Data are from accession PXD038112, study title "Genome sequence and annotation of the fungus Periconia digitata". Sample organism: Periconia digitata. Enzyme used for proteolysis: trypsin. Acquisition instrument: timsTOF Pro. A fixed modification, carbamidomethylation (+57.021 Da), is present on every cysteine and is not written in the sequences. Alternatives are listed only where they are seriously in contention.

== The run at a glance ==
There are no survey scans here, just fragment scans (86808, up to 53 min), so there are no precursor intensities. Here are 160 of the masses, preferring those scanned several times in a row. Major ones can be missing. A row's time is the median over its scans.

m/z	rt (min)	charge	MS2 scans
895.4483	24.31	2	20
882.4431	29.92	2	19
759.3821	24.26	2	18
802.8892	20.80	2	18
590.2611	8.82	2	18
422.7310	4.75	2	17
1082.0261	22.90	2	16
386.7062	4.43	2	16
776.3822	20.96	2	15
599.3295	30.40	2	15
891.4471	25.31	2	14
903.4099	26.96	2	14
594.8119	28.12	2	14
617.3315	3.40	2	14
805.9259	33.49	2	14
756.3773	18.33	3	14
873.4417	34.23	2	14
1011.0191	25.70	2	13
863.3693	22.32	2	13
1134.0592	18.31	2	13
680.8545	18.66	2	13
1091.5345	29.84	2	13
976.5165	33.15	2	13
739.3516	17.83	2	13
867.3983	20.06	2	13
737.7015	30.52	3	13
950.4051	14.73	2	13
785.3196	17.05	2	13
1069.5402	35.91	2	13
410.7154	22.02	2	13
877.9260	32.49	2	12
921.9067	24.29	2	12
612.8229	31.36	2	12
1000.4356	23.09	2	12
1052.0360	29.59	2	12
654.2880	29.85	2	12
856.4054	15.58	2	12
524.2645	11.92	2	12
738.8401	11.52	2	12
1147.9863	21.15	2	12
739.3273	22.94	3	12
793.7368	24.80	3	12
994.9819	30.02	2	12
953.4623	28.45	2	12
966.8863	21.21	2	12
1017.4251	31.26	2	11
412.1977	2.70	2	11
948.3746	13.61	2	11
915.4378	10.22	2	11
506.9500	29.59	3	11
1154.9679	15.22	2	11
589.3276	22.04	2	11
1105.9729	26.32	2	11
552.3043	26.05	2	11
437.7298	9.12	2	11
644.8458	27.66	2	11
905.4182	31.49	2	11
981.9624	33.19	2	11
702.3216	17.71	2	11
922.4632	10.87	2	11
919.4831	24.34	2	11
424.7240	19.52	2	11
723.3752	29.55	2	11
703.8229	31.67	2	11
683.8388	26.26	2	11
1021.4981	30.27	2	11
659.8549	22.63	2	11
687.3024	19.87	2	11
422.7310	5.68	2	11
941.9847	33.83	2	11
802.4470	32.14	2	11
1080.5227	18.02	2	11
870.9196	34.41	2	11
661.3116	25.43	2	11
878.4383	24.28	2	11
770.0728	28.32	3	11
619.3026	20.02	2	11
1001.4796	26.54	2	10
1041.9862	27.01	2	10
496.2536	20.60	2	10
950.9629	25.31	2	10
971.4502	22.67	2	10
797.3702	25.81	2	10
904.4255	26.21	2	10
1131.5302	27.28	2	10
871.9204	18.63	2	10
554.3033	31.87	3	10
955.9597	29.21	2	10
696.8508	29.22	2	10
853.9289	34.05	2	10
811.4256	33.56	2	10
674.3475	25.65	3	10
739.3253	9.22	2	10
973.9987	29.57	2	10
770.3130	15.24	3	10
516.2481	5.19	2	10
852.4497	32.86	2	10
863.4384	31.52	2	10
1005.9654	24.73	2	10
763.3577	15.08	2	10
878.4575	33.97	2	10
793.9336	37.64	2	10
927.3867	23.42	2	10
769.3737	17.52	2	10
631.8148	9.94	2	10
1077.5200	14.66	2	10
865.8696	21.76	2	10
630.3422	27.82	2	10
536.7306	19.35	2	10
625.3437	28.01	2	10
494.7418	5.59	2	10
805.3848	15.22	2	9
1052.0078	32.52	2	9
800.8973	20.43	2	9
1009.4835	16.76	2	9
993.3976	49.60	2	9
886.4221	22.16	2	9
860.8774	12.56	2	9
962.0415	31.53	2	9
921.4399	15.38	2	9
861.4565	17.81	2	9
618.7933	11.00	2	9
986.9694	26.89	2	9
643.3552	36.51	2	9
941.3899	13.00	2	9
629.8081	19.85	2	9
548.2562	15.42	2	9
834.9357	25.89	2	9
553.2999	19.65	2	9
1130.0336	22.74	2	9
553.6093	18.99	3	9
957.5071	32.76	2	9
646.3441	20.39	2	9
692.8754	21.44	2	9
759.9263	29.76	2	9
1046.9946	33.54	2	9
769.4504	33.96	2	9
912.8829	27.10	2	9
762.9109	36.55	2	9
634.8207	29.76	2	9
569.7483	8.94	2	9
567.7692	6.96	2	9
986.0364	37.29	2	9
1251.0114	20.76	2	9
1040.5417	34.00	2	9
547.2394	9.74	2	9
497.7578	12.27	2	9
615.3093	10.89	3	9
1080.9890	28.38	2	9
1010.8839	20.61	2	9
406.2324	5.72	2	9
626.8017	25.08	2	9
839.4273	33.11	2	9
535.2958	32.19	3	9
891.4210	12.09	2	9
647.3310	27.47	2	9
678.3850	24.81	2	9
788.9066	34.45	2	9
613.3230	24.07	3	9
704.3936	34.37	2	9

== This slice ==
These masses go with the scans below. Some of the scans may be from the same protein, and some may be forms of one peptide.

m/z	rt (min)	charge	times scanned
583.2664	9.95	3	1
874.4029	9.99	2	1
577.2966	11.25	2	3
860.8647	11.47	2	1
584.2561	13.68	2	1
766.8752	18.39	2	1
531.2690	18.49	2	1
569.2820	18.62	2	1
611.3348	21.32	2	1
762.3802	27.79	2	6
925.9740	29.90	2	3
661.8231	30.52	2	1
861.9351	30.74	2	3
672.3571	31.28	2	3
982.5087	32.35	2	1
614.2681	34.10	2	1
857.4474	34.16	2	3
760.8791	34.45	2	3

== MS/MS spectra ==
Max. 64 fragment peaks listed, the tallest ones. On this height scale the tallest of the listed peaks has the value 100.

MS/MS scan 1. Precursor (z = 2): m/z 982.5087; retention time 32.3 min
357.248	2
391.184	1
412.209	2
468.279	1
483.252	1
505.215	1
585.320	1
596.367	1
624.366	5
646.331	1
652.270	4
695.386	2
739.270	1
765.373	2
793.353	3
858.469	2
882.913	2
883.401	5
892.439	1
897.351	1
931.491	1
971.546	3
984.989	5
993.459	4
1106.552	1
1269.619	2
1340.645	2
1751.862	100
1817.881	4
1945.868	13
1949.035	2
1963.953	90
Leading candidate: IVPASGVAYLTVEDSDVTK
Match probability: 0.99
Protein: Amine oxidase (PDIGIT_LOCUS12473, A0A9W4XP99)
Marked peaks:
- 468.279: b5
- 483.252: internal-PASGVA
- 624.366: b7
- 793.353: y7
- 858.469: b9
- 892.439: y8
- 971.546: b10
- 993.459: y9
- 1106.552: y10
- 1269.619: y11
- 1340.645: y12
- 1751.862: y17
- 1817.881: b18

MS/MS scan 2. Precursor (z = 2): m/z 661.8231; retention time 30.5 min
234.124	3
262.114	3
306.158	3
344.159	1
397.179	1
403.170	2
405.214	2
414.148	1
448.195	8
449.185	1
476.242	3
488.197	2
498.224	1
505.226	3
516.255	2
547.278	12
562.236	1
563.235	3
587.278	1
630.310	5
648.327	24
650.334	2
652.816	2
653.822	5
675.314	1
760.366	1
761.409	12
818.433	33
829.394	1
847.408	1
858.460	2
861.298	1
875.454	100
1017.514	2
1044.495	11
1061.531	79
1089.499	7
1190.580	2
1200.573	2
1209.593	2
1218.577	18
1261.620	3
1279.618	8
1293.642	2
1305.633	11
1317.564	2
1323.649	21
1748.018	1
Leading candidate: NFWGGLTAAETR
Match probability: 0.99
Protein: Amine oxidase (PDIGIT_LOCUS12473, A0A9W4XP99)
Marked peaks:
- 234.124: a2
- 262.114: b2
- 405.214: y3
- 448.195: b3
- 476.242: y4
- 488.197: b4-NH3
- 547.278: y5
- 562.236: b5
- 630.310: y6-H2O
- 648.327: y6
- 652.816: parent-H2O++
- 675.314: b6
- 761.409: y7
- 818.433: y8
- 829.394: b8-H2O
- 847.408: b8
- 875.454: y9
- 1044.495: y10-NH3
- 1061.531: y10
- 1190.580: y11-H2O

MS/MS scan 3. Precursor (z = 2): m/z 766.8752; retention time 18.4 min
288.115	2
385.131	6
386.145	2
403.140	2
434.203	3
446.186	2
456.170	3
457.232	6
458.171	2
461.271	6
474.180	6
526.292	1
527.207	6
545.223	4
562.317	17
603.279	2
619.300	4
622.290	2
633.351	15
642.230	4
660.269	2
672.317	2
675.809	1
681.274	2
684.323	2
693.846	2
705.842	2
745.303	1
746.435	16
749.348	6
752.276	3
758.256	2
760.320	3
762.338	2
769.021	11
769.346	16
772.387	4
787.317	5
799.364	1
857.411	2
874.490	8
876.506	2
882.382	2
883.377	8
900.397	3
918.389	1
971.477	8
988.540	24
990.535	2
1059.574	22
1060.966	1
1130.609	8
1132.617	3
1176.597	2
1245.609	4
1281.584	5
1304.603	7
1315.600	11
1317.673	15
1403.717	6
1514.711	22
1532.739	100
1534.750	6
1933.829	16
Leading candidate: ESADAANQLATSNLK
Match probability: 0.99
Protein: Tryptophan--tRNA ligase, mitochondrial (PDIGIT_LOCUS6335, A0A9W4UE12)
Marked peaks:
- 288.115: b3
- 385.131: b4-H2O
- 403.140: b4
- 446.186: a5
- 456.170: b5-H2O
- 461.271: y4
- 474.180: b5
- 527.207: b6-H2O
- 545.223: b6
- 562.317: y5
- 633.351: y6
- 642.230: b7-NH3
- 693.846: y14-NH3++
- 746.435: y7
- 787.317: b8
- 874.490: y8
- 882.382: b9-H2O
- 883.377: b9-NH3
- 900.397: b9
- 988.540: y9
- 1059.574: y10
- 1130.609: y11
- 1403.717: y14
- 1532.739: parent

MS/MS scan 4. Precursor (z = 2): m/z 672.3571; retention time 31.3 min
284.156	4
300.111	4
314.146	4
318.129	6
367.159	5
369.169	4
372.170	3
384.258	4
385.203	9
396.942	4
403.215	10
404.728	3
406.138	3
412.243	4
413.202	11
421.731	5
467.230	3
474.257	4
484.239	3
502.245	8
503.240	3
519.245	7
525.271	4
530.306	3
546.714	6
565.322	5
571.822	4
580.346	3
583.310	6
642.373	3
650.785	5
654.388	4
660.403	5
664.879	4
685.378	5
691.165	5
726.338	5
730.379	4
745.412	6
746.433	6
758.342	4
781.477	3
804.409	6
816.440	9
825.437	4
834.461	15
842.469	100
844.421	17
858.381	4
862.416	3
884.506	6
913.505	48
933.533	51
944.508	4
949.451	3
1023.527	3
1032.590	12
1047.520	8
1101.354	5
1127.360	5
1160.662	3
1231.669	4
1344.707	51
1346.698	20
Leading candidate: ESTLAPLLDTAGR
Match probability: 0.90
Protein: Protein SSH4 (PDIGIT_LOCUS12940, A0A9W4URR2)
Marked peaks:
- 300.111: b3-H2O
- 318.129: b3
- 413.202: b4-H2O
- 421.731: y8++
- 484.239: b5-H2O
- 502.245: b5
- 519.245: y5
- 745.412: y7
- 825.437: y8-NH3
- 842.469: y8
- 913.505: y9
- 1023.527: b10-H2O

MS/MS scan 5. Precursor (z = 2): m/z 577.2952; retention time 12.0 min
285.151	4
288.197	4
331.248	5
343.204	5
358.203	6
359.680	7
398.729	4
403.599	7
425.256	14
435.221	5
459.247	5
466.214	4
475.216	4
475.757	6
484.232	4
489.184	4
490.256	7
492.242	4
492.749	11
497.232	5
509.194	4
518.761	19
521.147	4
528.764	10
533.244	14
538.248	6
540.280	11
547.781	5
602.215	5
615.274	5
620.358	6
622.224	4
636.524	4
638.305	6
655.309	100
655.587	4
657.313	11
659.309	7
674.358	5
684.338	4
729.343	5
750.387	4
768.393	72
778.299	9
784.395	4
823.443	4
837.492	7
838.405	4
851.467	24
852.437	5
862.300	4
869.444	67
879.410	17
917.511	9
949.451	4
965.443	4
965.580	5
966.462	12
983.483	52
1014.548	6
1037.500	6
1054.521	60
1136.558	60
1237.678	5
Leading candidate: VANTIDDHLR
Match probability: 0.99
Protein: Tryptophan--tRNA ligase, mitochondrial (PDIGIT_LOCUS6335, A0A9W4UE12)
Marked peaks:
- 285.151: b3
- 288.197: y2
- 425.256: y3
- 435.221: y7++
- 492.242: y8++
- 518.761: y9-H2O++
- 540.280: y4
- 655.309: y5
- 729.343: b7
- 750.387: y6-H2O
- 768.393: y6
- 869.444: y7
- 966.462: y8-NH3
- 983.483: y8
- 1037.500: y9-NH3
- 1054.521: y9

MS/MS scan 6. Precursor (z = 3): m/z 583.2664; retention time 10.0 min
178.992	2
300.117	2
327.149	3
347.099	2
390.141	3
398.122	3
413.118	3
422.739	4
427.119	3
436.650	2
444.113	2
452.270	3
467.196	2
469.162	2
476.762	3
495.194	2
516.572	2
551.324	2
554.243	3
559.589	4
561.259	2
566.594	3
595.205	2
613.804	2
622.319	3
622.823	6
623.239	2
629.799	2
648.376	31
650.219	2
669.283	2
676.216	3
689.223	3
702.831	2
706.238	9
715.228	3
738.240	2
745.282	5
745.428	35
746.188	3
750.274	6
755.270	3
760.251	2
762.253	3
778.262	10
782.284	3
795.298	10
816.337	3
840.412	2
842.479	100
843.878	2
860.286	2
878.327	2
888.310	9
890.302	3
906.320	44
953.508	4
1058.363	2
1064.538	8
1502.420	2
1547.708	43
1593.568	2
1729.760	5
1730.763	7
Leading candidate: AEGSCSGEQPPPVAPHK
Match probability: 0.99
Protein: Amine oxidase (PDIGIT_LOCUS12473, A0A9W4XP99)
Marked peaks:
- 516.572: y15+++
- 551.324: y5
- 559.589: y16+++
- 613.804: y12-NH3++
- 622.319: y12++
- 648.376: y6
- 745.428: y7
- 760.251: b8-H2O
- 778.262: b8
- 842.479: y8
- 878.327: a9
- 888.310: b9-H2O
- 906.320: b9
- 953.508: y9-NH3
- 1547.708: y15

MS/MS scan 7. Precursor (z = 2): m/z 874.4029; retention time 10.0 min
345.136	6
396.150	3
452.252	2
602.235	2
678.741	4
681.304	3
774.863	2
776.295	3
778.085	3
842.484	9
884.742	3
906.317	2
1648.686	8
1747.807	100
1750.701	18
Leading candidate: AEGSCSGEQPPPVAPHK
Match probability: 0.60
Protein: Amine oxidase (PDIGIT_LOCUS12473, A0A9W4XP99), if the peptide is right
Marked peaks:
- 345.136: b4
- 842.484: y8
- 906.317: b9
- 1747.807: parent

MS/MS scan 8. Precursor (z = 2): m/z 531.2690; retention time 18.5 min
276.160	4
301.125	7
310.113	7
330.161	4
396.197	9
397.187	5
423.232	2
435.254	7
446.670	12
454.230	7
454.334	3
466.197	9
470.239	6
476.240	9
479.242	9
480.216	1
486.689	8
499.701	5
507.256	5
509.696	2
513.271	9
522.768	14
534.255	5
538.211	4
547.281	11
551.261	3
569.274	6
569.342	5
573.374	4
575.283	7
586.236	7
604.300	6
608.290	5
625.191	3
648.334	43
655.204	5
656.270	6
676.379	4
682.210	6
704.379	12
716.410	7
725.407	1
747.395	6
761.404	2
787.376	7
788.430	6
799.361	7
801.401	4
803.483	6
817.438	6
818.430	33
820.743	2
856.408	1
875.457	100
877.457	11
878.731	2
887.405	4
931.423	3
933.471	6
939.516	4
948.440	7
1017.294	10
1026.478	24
Relative to scan 2, this peptide measures about 261.11 Da lighter. Shared peaks include that scan's y4, y5, y6, y7, y8 and y9. Moved by the same mass: that scan's b5 to 301.125 (b3 here).
Leading candidate: WGGLTAAETR
Match probability: 0.99
Protein: Amine oxidase (PDIGIT_LOCUS12473, A0A9W4XP99)
Marked peaks:
- 276.160: y2
- 301.125: b3
- 396.197: b4-H2O
- 476.240: y4
- 522.768: parent-NH3++
- 547.281: y5
- 648.334: y6
- 761.404: y7
- 801.401: y8-NH3
- 818.430: y8
- 875.457: y9
- 887.405: b9

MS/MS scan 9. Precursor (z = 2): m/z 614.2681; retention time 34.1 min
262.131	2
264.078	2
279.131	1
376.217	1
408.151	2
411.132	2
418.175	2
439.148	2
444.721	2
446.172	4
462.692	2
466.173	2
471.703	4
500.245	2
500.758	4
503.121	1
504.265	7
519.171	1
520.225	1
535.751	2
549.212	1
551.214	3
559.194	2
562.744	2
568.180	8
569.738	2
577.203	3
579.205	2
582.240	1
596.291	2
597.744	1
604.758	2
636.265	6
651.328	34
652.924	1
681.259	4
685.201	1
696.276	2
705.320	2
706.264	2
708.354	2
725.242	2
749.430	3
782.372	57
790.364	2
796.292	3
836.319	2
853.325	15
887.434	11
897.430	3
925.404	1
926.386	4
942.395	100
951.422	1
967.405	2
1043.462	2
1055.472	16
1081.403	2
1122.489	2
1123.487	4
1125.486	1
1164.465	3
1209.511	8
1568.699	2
Leading candidate: DGLCMFEIDK
Match probability: 0.99
Protein: Amine oxidase (PDIGIT_LOCUS12473, A0A9W4XP99)
Marked peaks:
- 418.175: a4
- 446.172: b4
- 462.692: y7-H2O++
- 471.703: y7++
- 504.265: y4
- 549.212: a5
- 559.194: b5-H2O
- 577.203: b5
- 651.328: y5
- 706.264: b6-H2O
- 782.372: y6
- 853.325: b7
- 942.395: y7
- 1055.472: y8

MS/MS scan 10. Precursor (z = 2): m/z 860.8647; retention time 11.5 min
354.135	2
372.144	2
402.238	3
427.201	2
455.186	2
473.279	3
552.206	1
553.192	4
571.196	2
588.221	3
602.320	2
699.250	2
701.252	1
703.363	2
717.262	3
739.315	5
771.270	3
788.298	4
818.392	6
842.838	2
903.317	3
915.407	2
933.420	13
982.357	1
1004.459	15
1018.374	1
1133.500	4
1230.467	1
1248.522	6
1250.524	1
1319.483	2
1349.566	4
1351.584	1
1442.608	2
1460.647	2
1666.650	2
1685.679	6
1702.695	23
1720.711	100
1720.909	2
Leading candidate: ENQTDEADDTEAQVR
Match probability: 0.99
Protein: Protein SSH4 (PDIGIT_LOCUS12940, A0A9W4URR2)
Marked peaks:
- 354.135: b3-H2O
- 372.144: b3
- 402.238: y3
- 455.186: b4-H2O
- 473.279: y4
- 571.196: b5-NH3
- 588.221: b5
- 602.320: y5
- 699.250: b6-H2O
- 703.363: y6
- 717.262: b6
- 739.315: y13++
- 771.270: b7-NH3
- 788.298: b7
- 818.392: y7
- 903.317: b8
- 915.407: y8-H2O
- 933.420: y8
- 1004.459: y9
- 1133.500: y10
- 1248.522: y11
- 1319.483: b12
- 1349.566: y12
- 1720.711: parent

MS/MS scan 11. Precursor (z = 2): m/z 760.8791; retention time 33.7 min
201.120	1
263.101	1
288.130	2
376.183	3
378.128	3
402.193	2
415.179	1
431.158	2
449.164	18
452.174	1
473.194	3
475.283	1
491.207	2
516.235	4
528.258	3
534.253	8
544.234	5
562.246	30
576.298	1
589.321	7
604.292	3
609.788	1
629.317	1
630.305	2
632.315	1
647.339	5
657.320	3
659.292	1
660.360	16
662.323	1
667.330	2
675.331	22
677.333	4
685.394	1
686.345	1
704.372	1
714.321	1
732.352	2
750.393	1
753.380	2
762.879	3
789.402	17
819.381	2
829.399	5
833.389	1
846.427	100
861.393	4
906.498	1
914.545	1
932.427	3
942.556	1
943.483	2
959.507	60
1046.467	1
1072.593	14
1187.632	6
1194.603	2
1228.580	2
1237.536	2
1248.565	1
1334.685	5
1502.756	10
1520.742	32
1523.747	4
Leading candidate: ADFDILGEANSLQK
Match probability: 0.99
Protein: Amine oxidase (PDIGIT_LOCUS12473, A0A9W4XP99)
Marked peaks:
- 201.120: internal-SL
- 263.101: internal-DF
- 376.183: internal-FDI
- 378.128: internal-DFD
- 431.158: b4-H2O
- 449.164: b4
- 475.283: y4
- 491.207: internal-DFDI
- 534.253: a5
- 544.234: b5-H2O
- 562.246: b5
- 589.321: y5
- 647.339: a6
- 657.320: b6-H2O
- 660.360: y6
- 675.331: b6
- 732.352: b7
- 789.402: y7
- 829.399: y8-NH3
- 846.427: y8
- 861.393: b8
- 932.427: b9
- 959.507: y9
- 1046.467: b10
- 1072.593: y10
- 1187.632: y11
- 1228.580: b12-H2O
- 1334.685: y12
- 1520.742: parent

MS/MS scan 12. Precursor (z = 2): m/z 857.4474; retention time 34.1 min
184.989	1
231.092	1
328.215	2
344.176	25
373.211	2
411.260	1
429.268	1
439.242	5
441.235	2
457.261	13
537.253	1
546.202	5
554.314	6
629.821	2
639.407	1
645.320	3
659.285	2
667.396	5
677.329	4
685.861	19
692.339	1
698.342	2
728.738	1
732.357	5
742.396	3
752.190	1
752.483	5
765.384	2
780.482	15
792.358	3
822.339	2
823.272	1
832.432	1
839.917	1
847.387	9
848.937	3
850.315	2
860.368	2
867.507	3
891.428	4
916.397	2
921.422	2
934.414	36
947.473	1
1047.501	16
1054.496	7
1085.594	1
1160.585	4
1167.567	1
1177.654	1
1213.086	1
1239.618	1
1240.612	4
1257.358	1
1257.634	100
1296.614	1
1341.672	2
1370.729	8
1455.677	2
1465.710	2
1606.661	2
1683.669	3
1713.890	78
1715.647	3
Leading candidate: TEILPLLSDSNGTPTR
Match probability: 0.99
Protein: Amine oxidase (PDIGIT_LOCUS12473, A0A9W4XP99)
Marked peaks:
- 231.092: b2
- 344.176: b3
- 373.211: y3
- 429.268: a4
- 457.261: b4
- 554.314: b5
- 645.320: y6
- 667.396: b6
- 685.861: y13++
- 732.357: y7
- 742.396: y14++
- 752.483: a7
- 780.482: b7
- 847.387: y8
- 848.937: parent-NH3++
- 867.507: b8
- 916.397: y9-H2O
- 934.414: y9
- 1047.501: y10
- 1160.585: y11
- 1239.618: y12-H2O
- 1240.612: y12-NH3
- 1257.634: y12
- 1341.672: b13
- 1370.729: y13
- 1713.890: parent

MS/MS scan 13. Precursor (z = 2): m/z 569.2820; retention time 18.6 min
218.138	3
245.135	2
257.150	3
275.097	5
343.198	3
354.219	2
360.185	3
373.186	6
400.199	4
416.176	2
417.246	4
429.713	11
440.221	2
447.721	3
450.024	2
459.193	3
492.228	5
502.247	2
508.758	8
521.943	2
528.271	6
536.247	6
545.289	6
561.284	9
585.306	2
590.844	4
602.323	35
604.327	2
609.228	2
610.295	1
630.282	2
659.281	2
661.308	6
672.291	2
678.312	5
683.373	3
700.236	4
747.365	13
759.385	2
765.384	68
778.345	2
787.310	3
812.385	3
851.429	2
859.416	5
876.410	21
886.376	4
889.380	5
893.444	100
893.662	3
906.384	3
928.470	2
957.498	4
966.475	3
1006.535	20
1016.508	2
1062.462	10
Leading candidate: MIQYGQELR
Match probability: 0.99
Protein: Protein SSH4 (PDIGIT_LOCUS12940, A0A9W4URR2)
Marked peaks:
- 245.135: b2
- 373.186: b3
- 417.246: y3
- 528.271: y4-NH3
- 536.247: b4
- 585.306: y5-NH3
- 602.323: y5
- 747.365: y6-H2O
- 765.384: y6
- 876.410: y7-NH3
- 893.444: y7
- 1006.535: y8

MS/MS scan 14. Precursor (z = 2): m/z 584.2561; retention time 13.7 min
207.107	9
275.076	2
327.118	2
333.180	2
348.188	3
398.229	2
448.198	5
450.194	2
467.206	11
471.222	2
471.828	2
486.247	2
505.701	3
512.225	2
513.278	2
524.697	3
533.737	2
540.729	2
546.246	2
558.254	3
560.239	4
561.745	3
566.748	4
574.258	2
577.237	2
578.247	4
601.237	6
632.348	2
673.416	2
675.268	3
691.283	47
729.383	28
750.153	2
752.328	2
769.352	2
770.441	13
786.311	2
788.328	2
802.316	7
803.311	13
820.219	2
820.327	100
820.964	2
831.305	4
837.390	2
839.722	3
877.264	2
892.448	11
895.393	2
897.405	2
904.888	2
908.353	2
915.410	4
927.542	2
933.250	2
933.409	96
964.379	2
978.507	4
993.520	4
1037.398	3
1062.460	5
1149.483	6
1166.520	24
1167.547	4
Leading candidate: SFIENEDEGK
Match probability: 0.99
Protein: Amine oxidase (PDIGIT_LOCUS12473, A0A9W4XP99)
Marked peaks:
- 207.107: a2
- 348.188: b3
- 448.198: y4
- 467.206: y8++
- 577.237: y5
- 691.283: y6
- 802.316: y7-H2O
- 820.327: y7
- 933.409: y8
- 964.379: b8
- 1062.460: y9-H2O

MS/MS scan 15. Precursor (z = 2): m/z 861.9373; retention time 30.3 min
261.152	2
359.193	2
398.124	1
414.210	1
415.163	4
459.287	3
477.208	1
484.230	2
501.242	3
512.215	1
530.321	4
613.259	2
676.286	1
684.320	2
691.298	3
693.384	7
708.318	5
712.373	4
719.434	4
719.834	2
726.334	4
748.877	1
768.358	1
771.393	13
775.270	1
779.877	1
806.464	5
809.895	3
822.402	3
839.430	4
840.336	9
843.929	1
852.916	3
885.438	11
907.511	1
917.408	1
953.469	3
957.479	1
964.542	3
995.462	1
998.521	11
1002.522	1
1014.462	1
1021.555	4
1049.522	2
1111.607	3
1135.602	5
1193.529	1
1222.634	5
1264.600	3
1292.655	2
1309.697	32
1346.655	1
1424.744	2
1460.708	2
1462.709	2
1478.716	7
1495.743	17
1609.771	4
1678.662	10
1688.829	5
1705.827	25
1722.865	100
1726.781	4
Leading candidate: INWSSNGGTIYAVVNK
Match probability: 0.99
Protein: Amine oxidase (PDIGIT_LOCUS12473, A0A9W4XP99)
Marked peaks:
- 261.152: y2
- 414.210: b3
- 459.287: y4
- 501.242: b4
- 530.321: y5
- 684.320: b6-H2O
- 693.384: y6
- 806.464: y7
- 852.916: parent-H2O++
- 907.511: y8
- 917.408: b9
- 964.542: y9
- 1021.555: y10
- 1135.602: y11
- 1193.529: b11
- 1222.634: y12
- 1264.600: b12
- 1292.655: y13-NH3
- 1346.655: b13-NH3
- 1462.709: b14
- 1478.716: y14-NH3
- 1495.743: y14
- 1609.771: y15
- 1722.865: parent
Probably mixed in: DNANPTILNPSDLPSR (2+), giving b7 726.334, y7 771.393, y8 885.438, y9 998.521, y12 1309.697

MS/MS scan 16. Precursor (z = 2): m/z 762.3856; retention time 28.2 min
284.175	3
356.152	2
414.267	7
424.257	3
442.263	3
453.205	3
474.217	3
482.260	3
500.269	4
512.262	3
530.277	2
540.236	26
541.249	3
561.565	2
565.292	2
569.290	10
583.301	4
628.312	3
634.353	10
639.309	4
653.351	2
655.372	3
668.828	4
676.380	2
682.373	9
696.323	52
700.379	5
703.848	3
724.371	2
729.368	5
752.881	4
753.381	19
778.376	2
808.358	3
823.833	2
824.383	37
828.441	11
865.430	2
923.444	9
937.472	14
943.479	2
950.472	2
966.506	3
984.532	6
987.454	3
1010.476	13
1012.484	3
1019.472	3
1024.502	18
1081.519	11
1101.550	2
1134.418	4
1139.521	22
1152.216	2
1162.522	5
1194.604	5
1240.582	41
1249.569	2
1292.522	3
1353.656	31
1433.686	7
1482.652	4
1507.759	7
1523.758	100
Leading candidate: VALTDSIQGVSYDR
Match probability: 0.99
Protein: Tryptophan--tRNA ligase, mitochondrial (PDIGIT_LOCUS6335, A0A9W4UE12)
Marked peaks:
- 453.205: y3
- 482.260: b5-H2O
- 500.269: b5
- 540.236: y4
- 569.290: b6-H2O
- 639.309: y5
- 668.828: y12-NH3++
- 682.373: b7-H2O
- 696.323: y6
- 700.379: b7
- 703.848: y13-H2O++
- 753.381: parent-H2O++
- 824.383: y7
- 828.441: b8
- 937.472: y8
- 966.506: b10-H2O
- 984.532: b10
- 1024.502: y9
- 1139.521: y10
- 1240.582: y11
- 1353.656: y12
- 1523.758: parent

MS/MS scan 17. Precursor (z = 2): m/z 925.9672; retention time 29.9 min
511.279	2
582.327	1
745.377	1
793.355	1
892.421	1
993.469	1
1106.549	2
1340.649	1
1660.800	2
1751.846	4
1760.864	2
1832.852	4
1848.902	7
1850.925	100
Against scan 1, this peptide measures about 113.08 Da lighter. The peaks in common include scan 1's y7, y8, y9, y10, y12 and y17. Moved by the same mass: scan 1's b7 to 511.279 (b6 here), b9 to 745.377 (b8 here).
Leading candidate: VPASGVAYLTVEDSDVTK
Match probability: 0.90
Protein: Amine oxidase (PDIGIT_LOCUS12473, A0A9W4XP99)
Marked peaks:
- 511.279: b6
- 582.327: b7
- 745.377: b8
- 793.355: y7
- 892.421: y8
- 993.469: y9
- 1106.549: y10
- 1340.649: y12
- 1751.846: y17
- 1850.925: parent

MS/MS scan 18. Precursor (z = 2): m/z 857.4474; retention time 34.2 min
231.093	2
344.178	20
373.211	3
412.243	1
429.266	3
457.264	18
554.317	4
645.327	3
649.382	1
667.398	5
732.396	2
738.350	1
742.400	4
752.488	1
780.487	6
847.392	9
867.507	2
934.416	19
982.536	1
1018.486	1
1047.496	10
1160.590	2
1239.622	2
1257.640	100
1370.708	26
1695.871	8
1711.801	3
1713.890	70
Same precursor as scan 12 and at about the same time. The peaks in common include that scan's y6, y8, y9, y10, y11, y12, y13 and y14++.
Leading candidate: TEILPLLSDSNGTPTR
Match probability: 0.99
Protein: Amine oxidase (PDIGIT_LOCUS12473, A0A9W4XP99)
Marked peaks:
- 231.093: b2
- 344.178: b3
- 373.211: y3
- 429.266: a4
- 457.264: b4
- 554.317: b5
- 645.327: y6
- 649.382: b6-H2O
- 667.398: b6
- 742.400: y14++
- 752.488: a7
- 780.487: b7
- 847.392: y8
- 867.507: b8
- 934.416: y9
- 982.536: b9
- 1047.496: y10
- 1160.590: y11
- 1239.622: y12-H2O
- 1257.640: y12
- 1370.708: y13
- 1713.890: parent

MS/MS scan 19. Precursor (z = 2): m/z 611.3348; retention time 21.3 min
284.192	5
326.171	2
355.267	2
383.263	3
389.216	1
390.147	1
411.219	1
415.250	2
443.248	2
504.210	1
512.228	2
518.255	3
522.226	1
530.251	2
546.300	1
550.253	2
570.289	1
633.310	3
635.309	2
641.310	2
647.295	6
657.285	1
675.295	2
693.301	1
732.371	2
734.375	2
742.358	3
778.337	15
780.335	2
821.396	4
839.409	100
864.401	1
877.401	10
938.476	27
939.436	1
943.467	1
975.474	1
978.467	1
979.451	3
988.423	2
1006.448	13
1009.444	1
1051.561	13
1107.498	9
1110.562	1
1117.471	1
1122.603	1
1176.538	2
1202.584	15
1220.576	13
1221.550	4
Leading candidate: VAIVPTTETYK
Match probability: 0.99
Protein: Amine oxidase (PDIGIT_LOCUS12473, A0A9W4XP99)
Marked peaks:
- 284.192: b3
- 355.267: a4
- 383.263: b4
- 411.219: y3
- 641.310: y5
- 693.301: internal-PTTETY
- 742.358: y6
- 821.396: y7-H2O
- 839.409: y7
- 938.476: y8
- 1051.561: y9
- 1122.603: y10

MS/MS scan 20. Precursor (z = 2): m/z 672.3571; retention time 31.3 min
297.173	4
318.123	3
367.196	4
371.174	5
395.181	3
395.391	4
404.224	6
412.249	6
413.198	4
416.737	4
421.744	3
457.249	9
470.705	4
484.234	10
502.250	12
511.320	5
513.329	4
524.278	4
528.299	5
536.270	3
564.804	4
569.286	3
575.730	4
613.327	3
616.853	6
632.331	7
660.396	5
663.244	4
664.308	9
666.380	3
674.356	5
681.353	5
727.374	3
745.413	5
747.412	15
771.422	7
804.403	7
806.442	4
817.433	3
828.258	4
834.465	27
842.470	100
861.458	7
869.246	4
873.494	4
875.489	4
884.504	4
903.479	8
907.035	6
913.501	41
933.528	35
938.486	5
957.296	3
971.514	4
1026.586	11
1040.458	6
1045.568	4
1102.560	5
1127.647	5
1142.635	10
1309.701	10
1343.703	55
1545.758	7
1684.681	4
Same precursor as scan 4 and at about the same time. Recurring here: that scan's b5, y7, y8 and y9.
Leading candidate: ESTLAPLLDTAGR
Match probability: 0.99
Protein: Protein SSH4 (PDIGIT_LOCUS12940, A0A9W4URR2)
Marked peaks:
- 404.224: y4
- 413.198: b4-H2O
- 421.744: y8++
- 484.234: b5-H2O
- 502.250: b5
- 632.331: y6
- 745.413: y7
- 842.470: y8
- 913.501: y9
- 1026.586: y10
- 1127.647: y11
- 1343.703: parent

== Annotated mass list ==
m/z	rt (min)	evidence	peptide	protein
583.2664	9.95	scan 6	AEGSCSGEQPPPVAPHK	Amine oxidase (A0A9W4XP99)
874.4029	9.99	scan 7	AEGSCSGEQPPPVAPHK (uncertain)	Amine oxidase (A0A9W4XP99), if the peptide is right
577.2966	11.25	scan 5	VANTIDDHLR	Tryptophan--tRNA ligase, mitochondrial (A0A9W4UE12)
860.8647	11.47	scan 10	ENQTDEADDTEAQVR	Protein SSH4 (A0A9W4URR2)
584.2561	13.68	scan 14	SFIENEDEGK	Amine oxidase (A0A9W4XP99)
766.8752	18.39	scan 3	ESADAANQLATSNLK	Tryptophan--tRNA ligase, mitochondrial (A0A9W4UE12)
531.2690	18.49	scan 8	WGGLTAAETR	Amine oxidase (A0A9W4XP99)
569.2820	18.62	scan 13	MIQYGQELR	Protein SSH4 (A0A9W4URR2)
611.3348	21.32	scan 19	VAIVPTTETYK	Amine oxidase (A0A9W4XP99)
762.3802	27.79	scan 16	VALTDSIQGVSYDR	Tryptophan--tRNA ligase, mitochondrial (A0A9W4UE12)
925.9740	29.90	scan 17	VPASGVAYLTVEDSDVTK	Amine oxidase (A0A9W4XP99)
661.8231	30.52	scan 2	NFWGGLTAAETR	Amine oxidase (A0A9W4XP99)
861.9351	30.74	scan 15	INWSSNGGTIYAVVNK	Amine oxidase (A0A9W4XP99)
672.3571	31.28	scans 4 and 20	ESTLAPLLDTAGR	Protein SSH4 (A0A9W4URR2)
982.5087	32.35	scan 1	IVPASGVAYLTVEDSDVTK	Amine oxidase (A0A9W4XP99)
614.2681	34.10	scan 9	DGLCMFEIDK	Amine oxidase (A0A9W4XP99)
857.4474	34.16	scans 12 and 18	TEILPLLSDSNGTPTR	Amine oxidase (A0A9W4XP99)
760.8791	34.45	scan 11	ADFDILGEANSLQK	Amine oxidase (A0A9W4XP99)

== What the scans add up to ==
- Scans 1, 2, 6, 8, 9, 11, 12, 14, 15, 17, 18 and 19: 11 peptides of Amine oxidase (PDIGIT_LOCUS12473, A0A9W4XP99). These scans cover residues 35-63, 102-117, 426-435, 523-547, 562-587 and 601-619 of its 774 residues. Scan 7 may belong here too.
- Scans 3, 5 and 16: 3 peptides of Tryptophan--tRNA ligase, mitochondrial (PDIGIT_LOCUS6335, A0A9W4UE12). These scans cover residues 273-286, 331-340 and 363-377 of its 388 residues.
- Scans 4, 10, 13 and 20: 3 peptides of Protein SSH4 (PDIGIT_LOCUS12940, A0A9W4URR2). These scans cover residues 556-570, 576-584 and 613-625 of its 680 residues.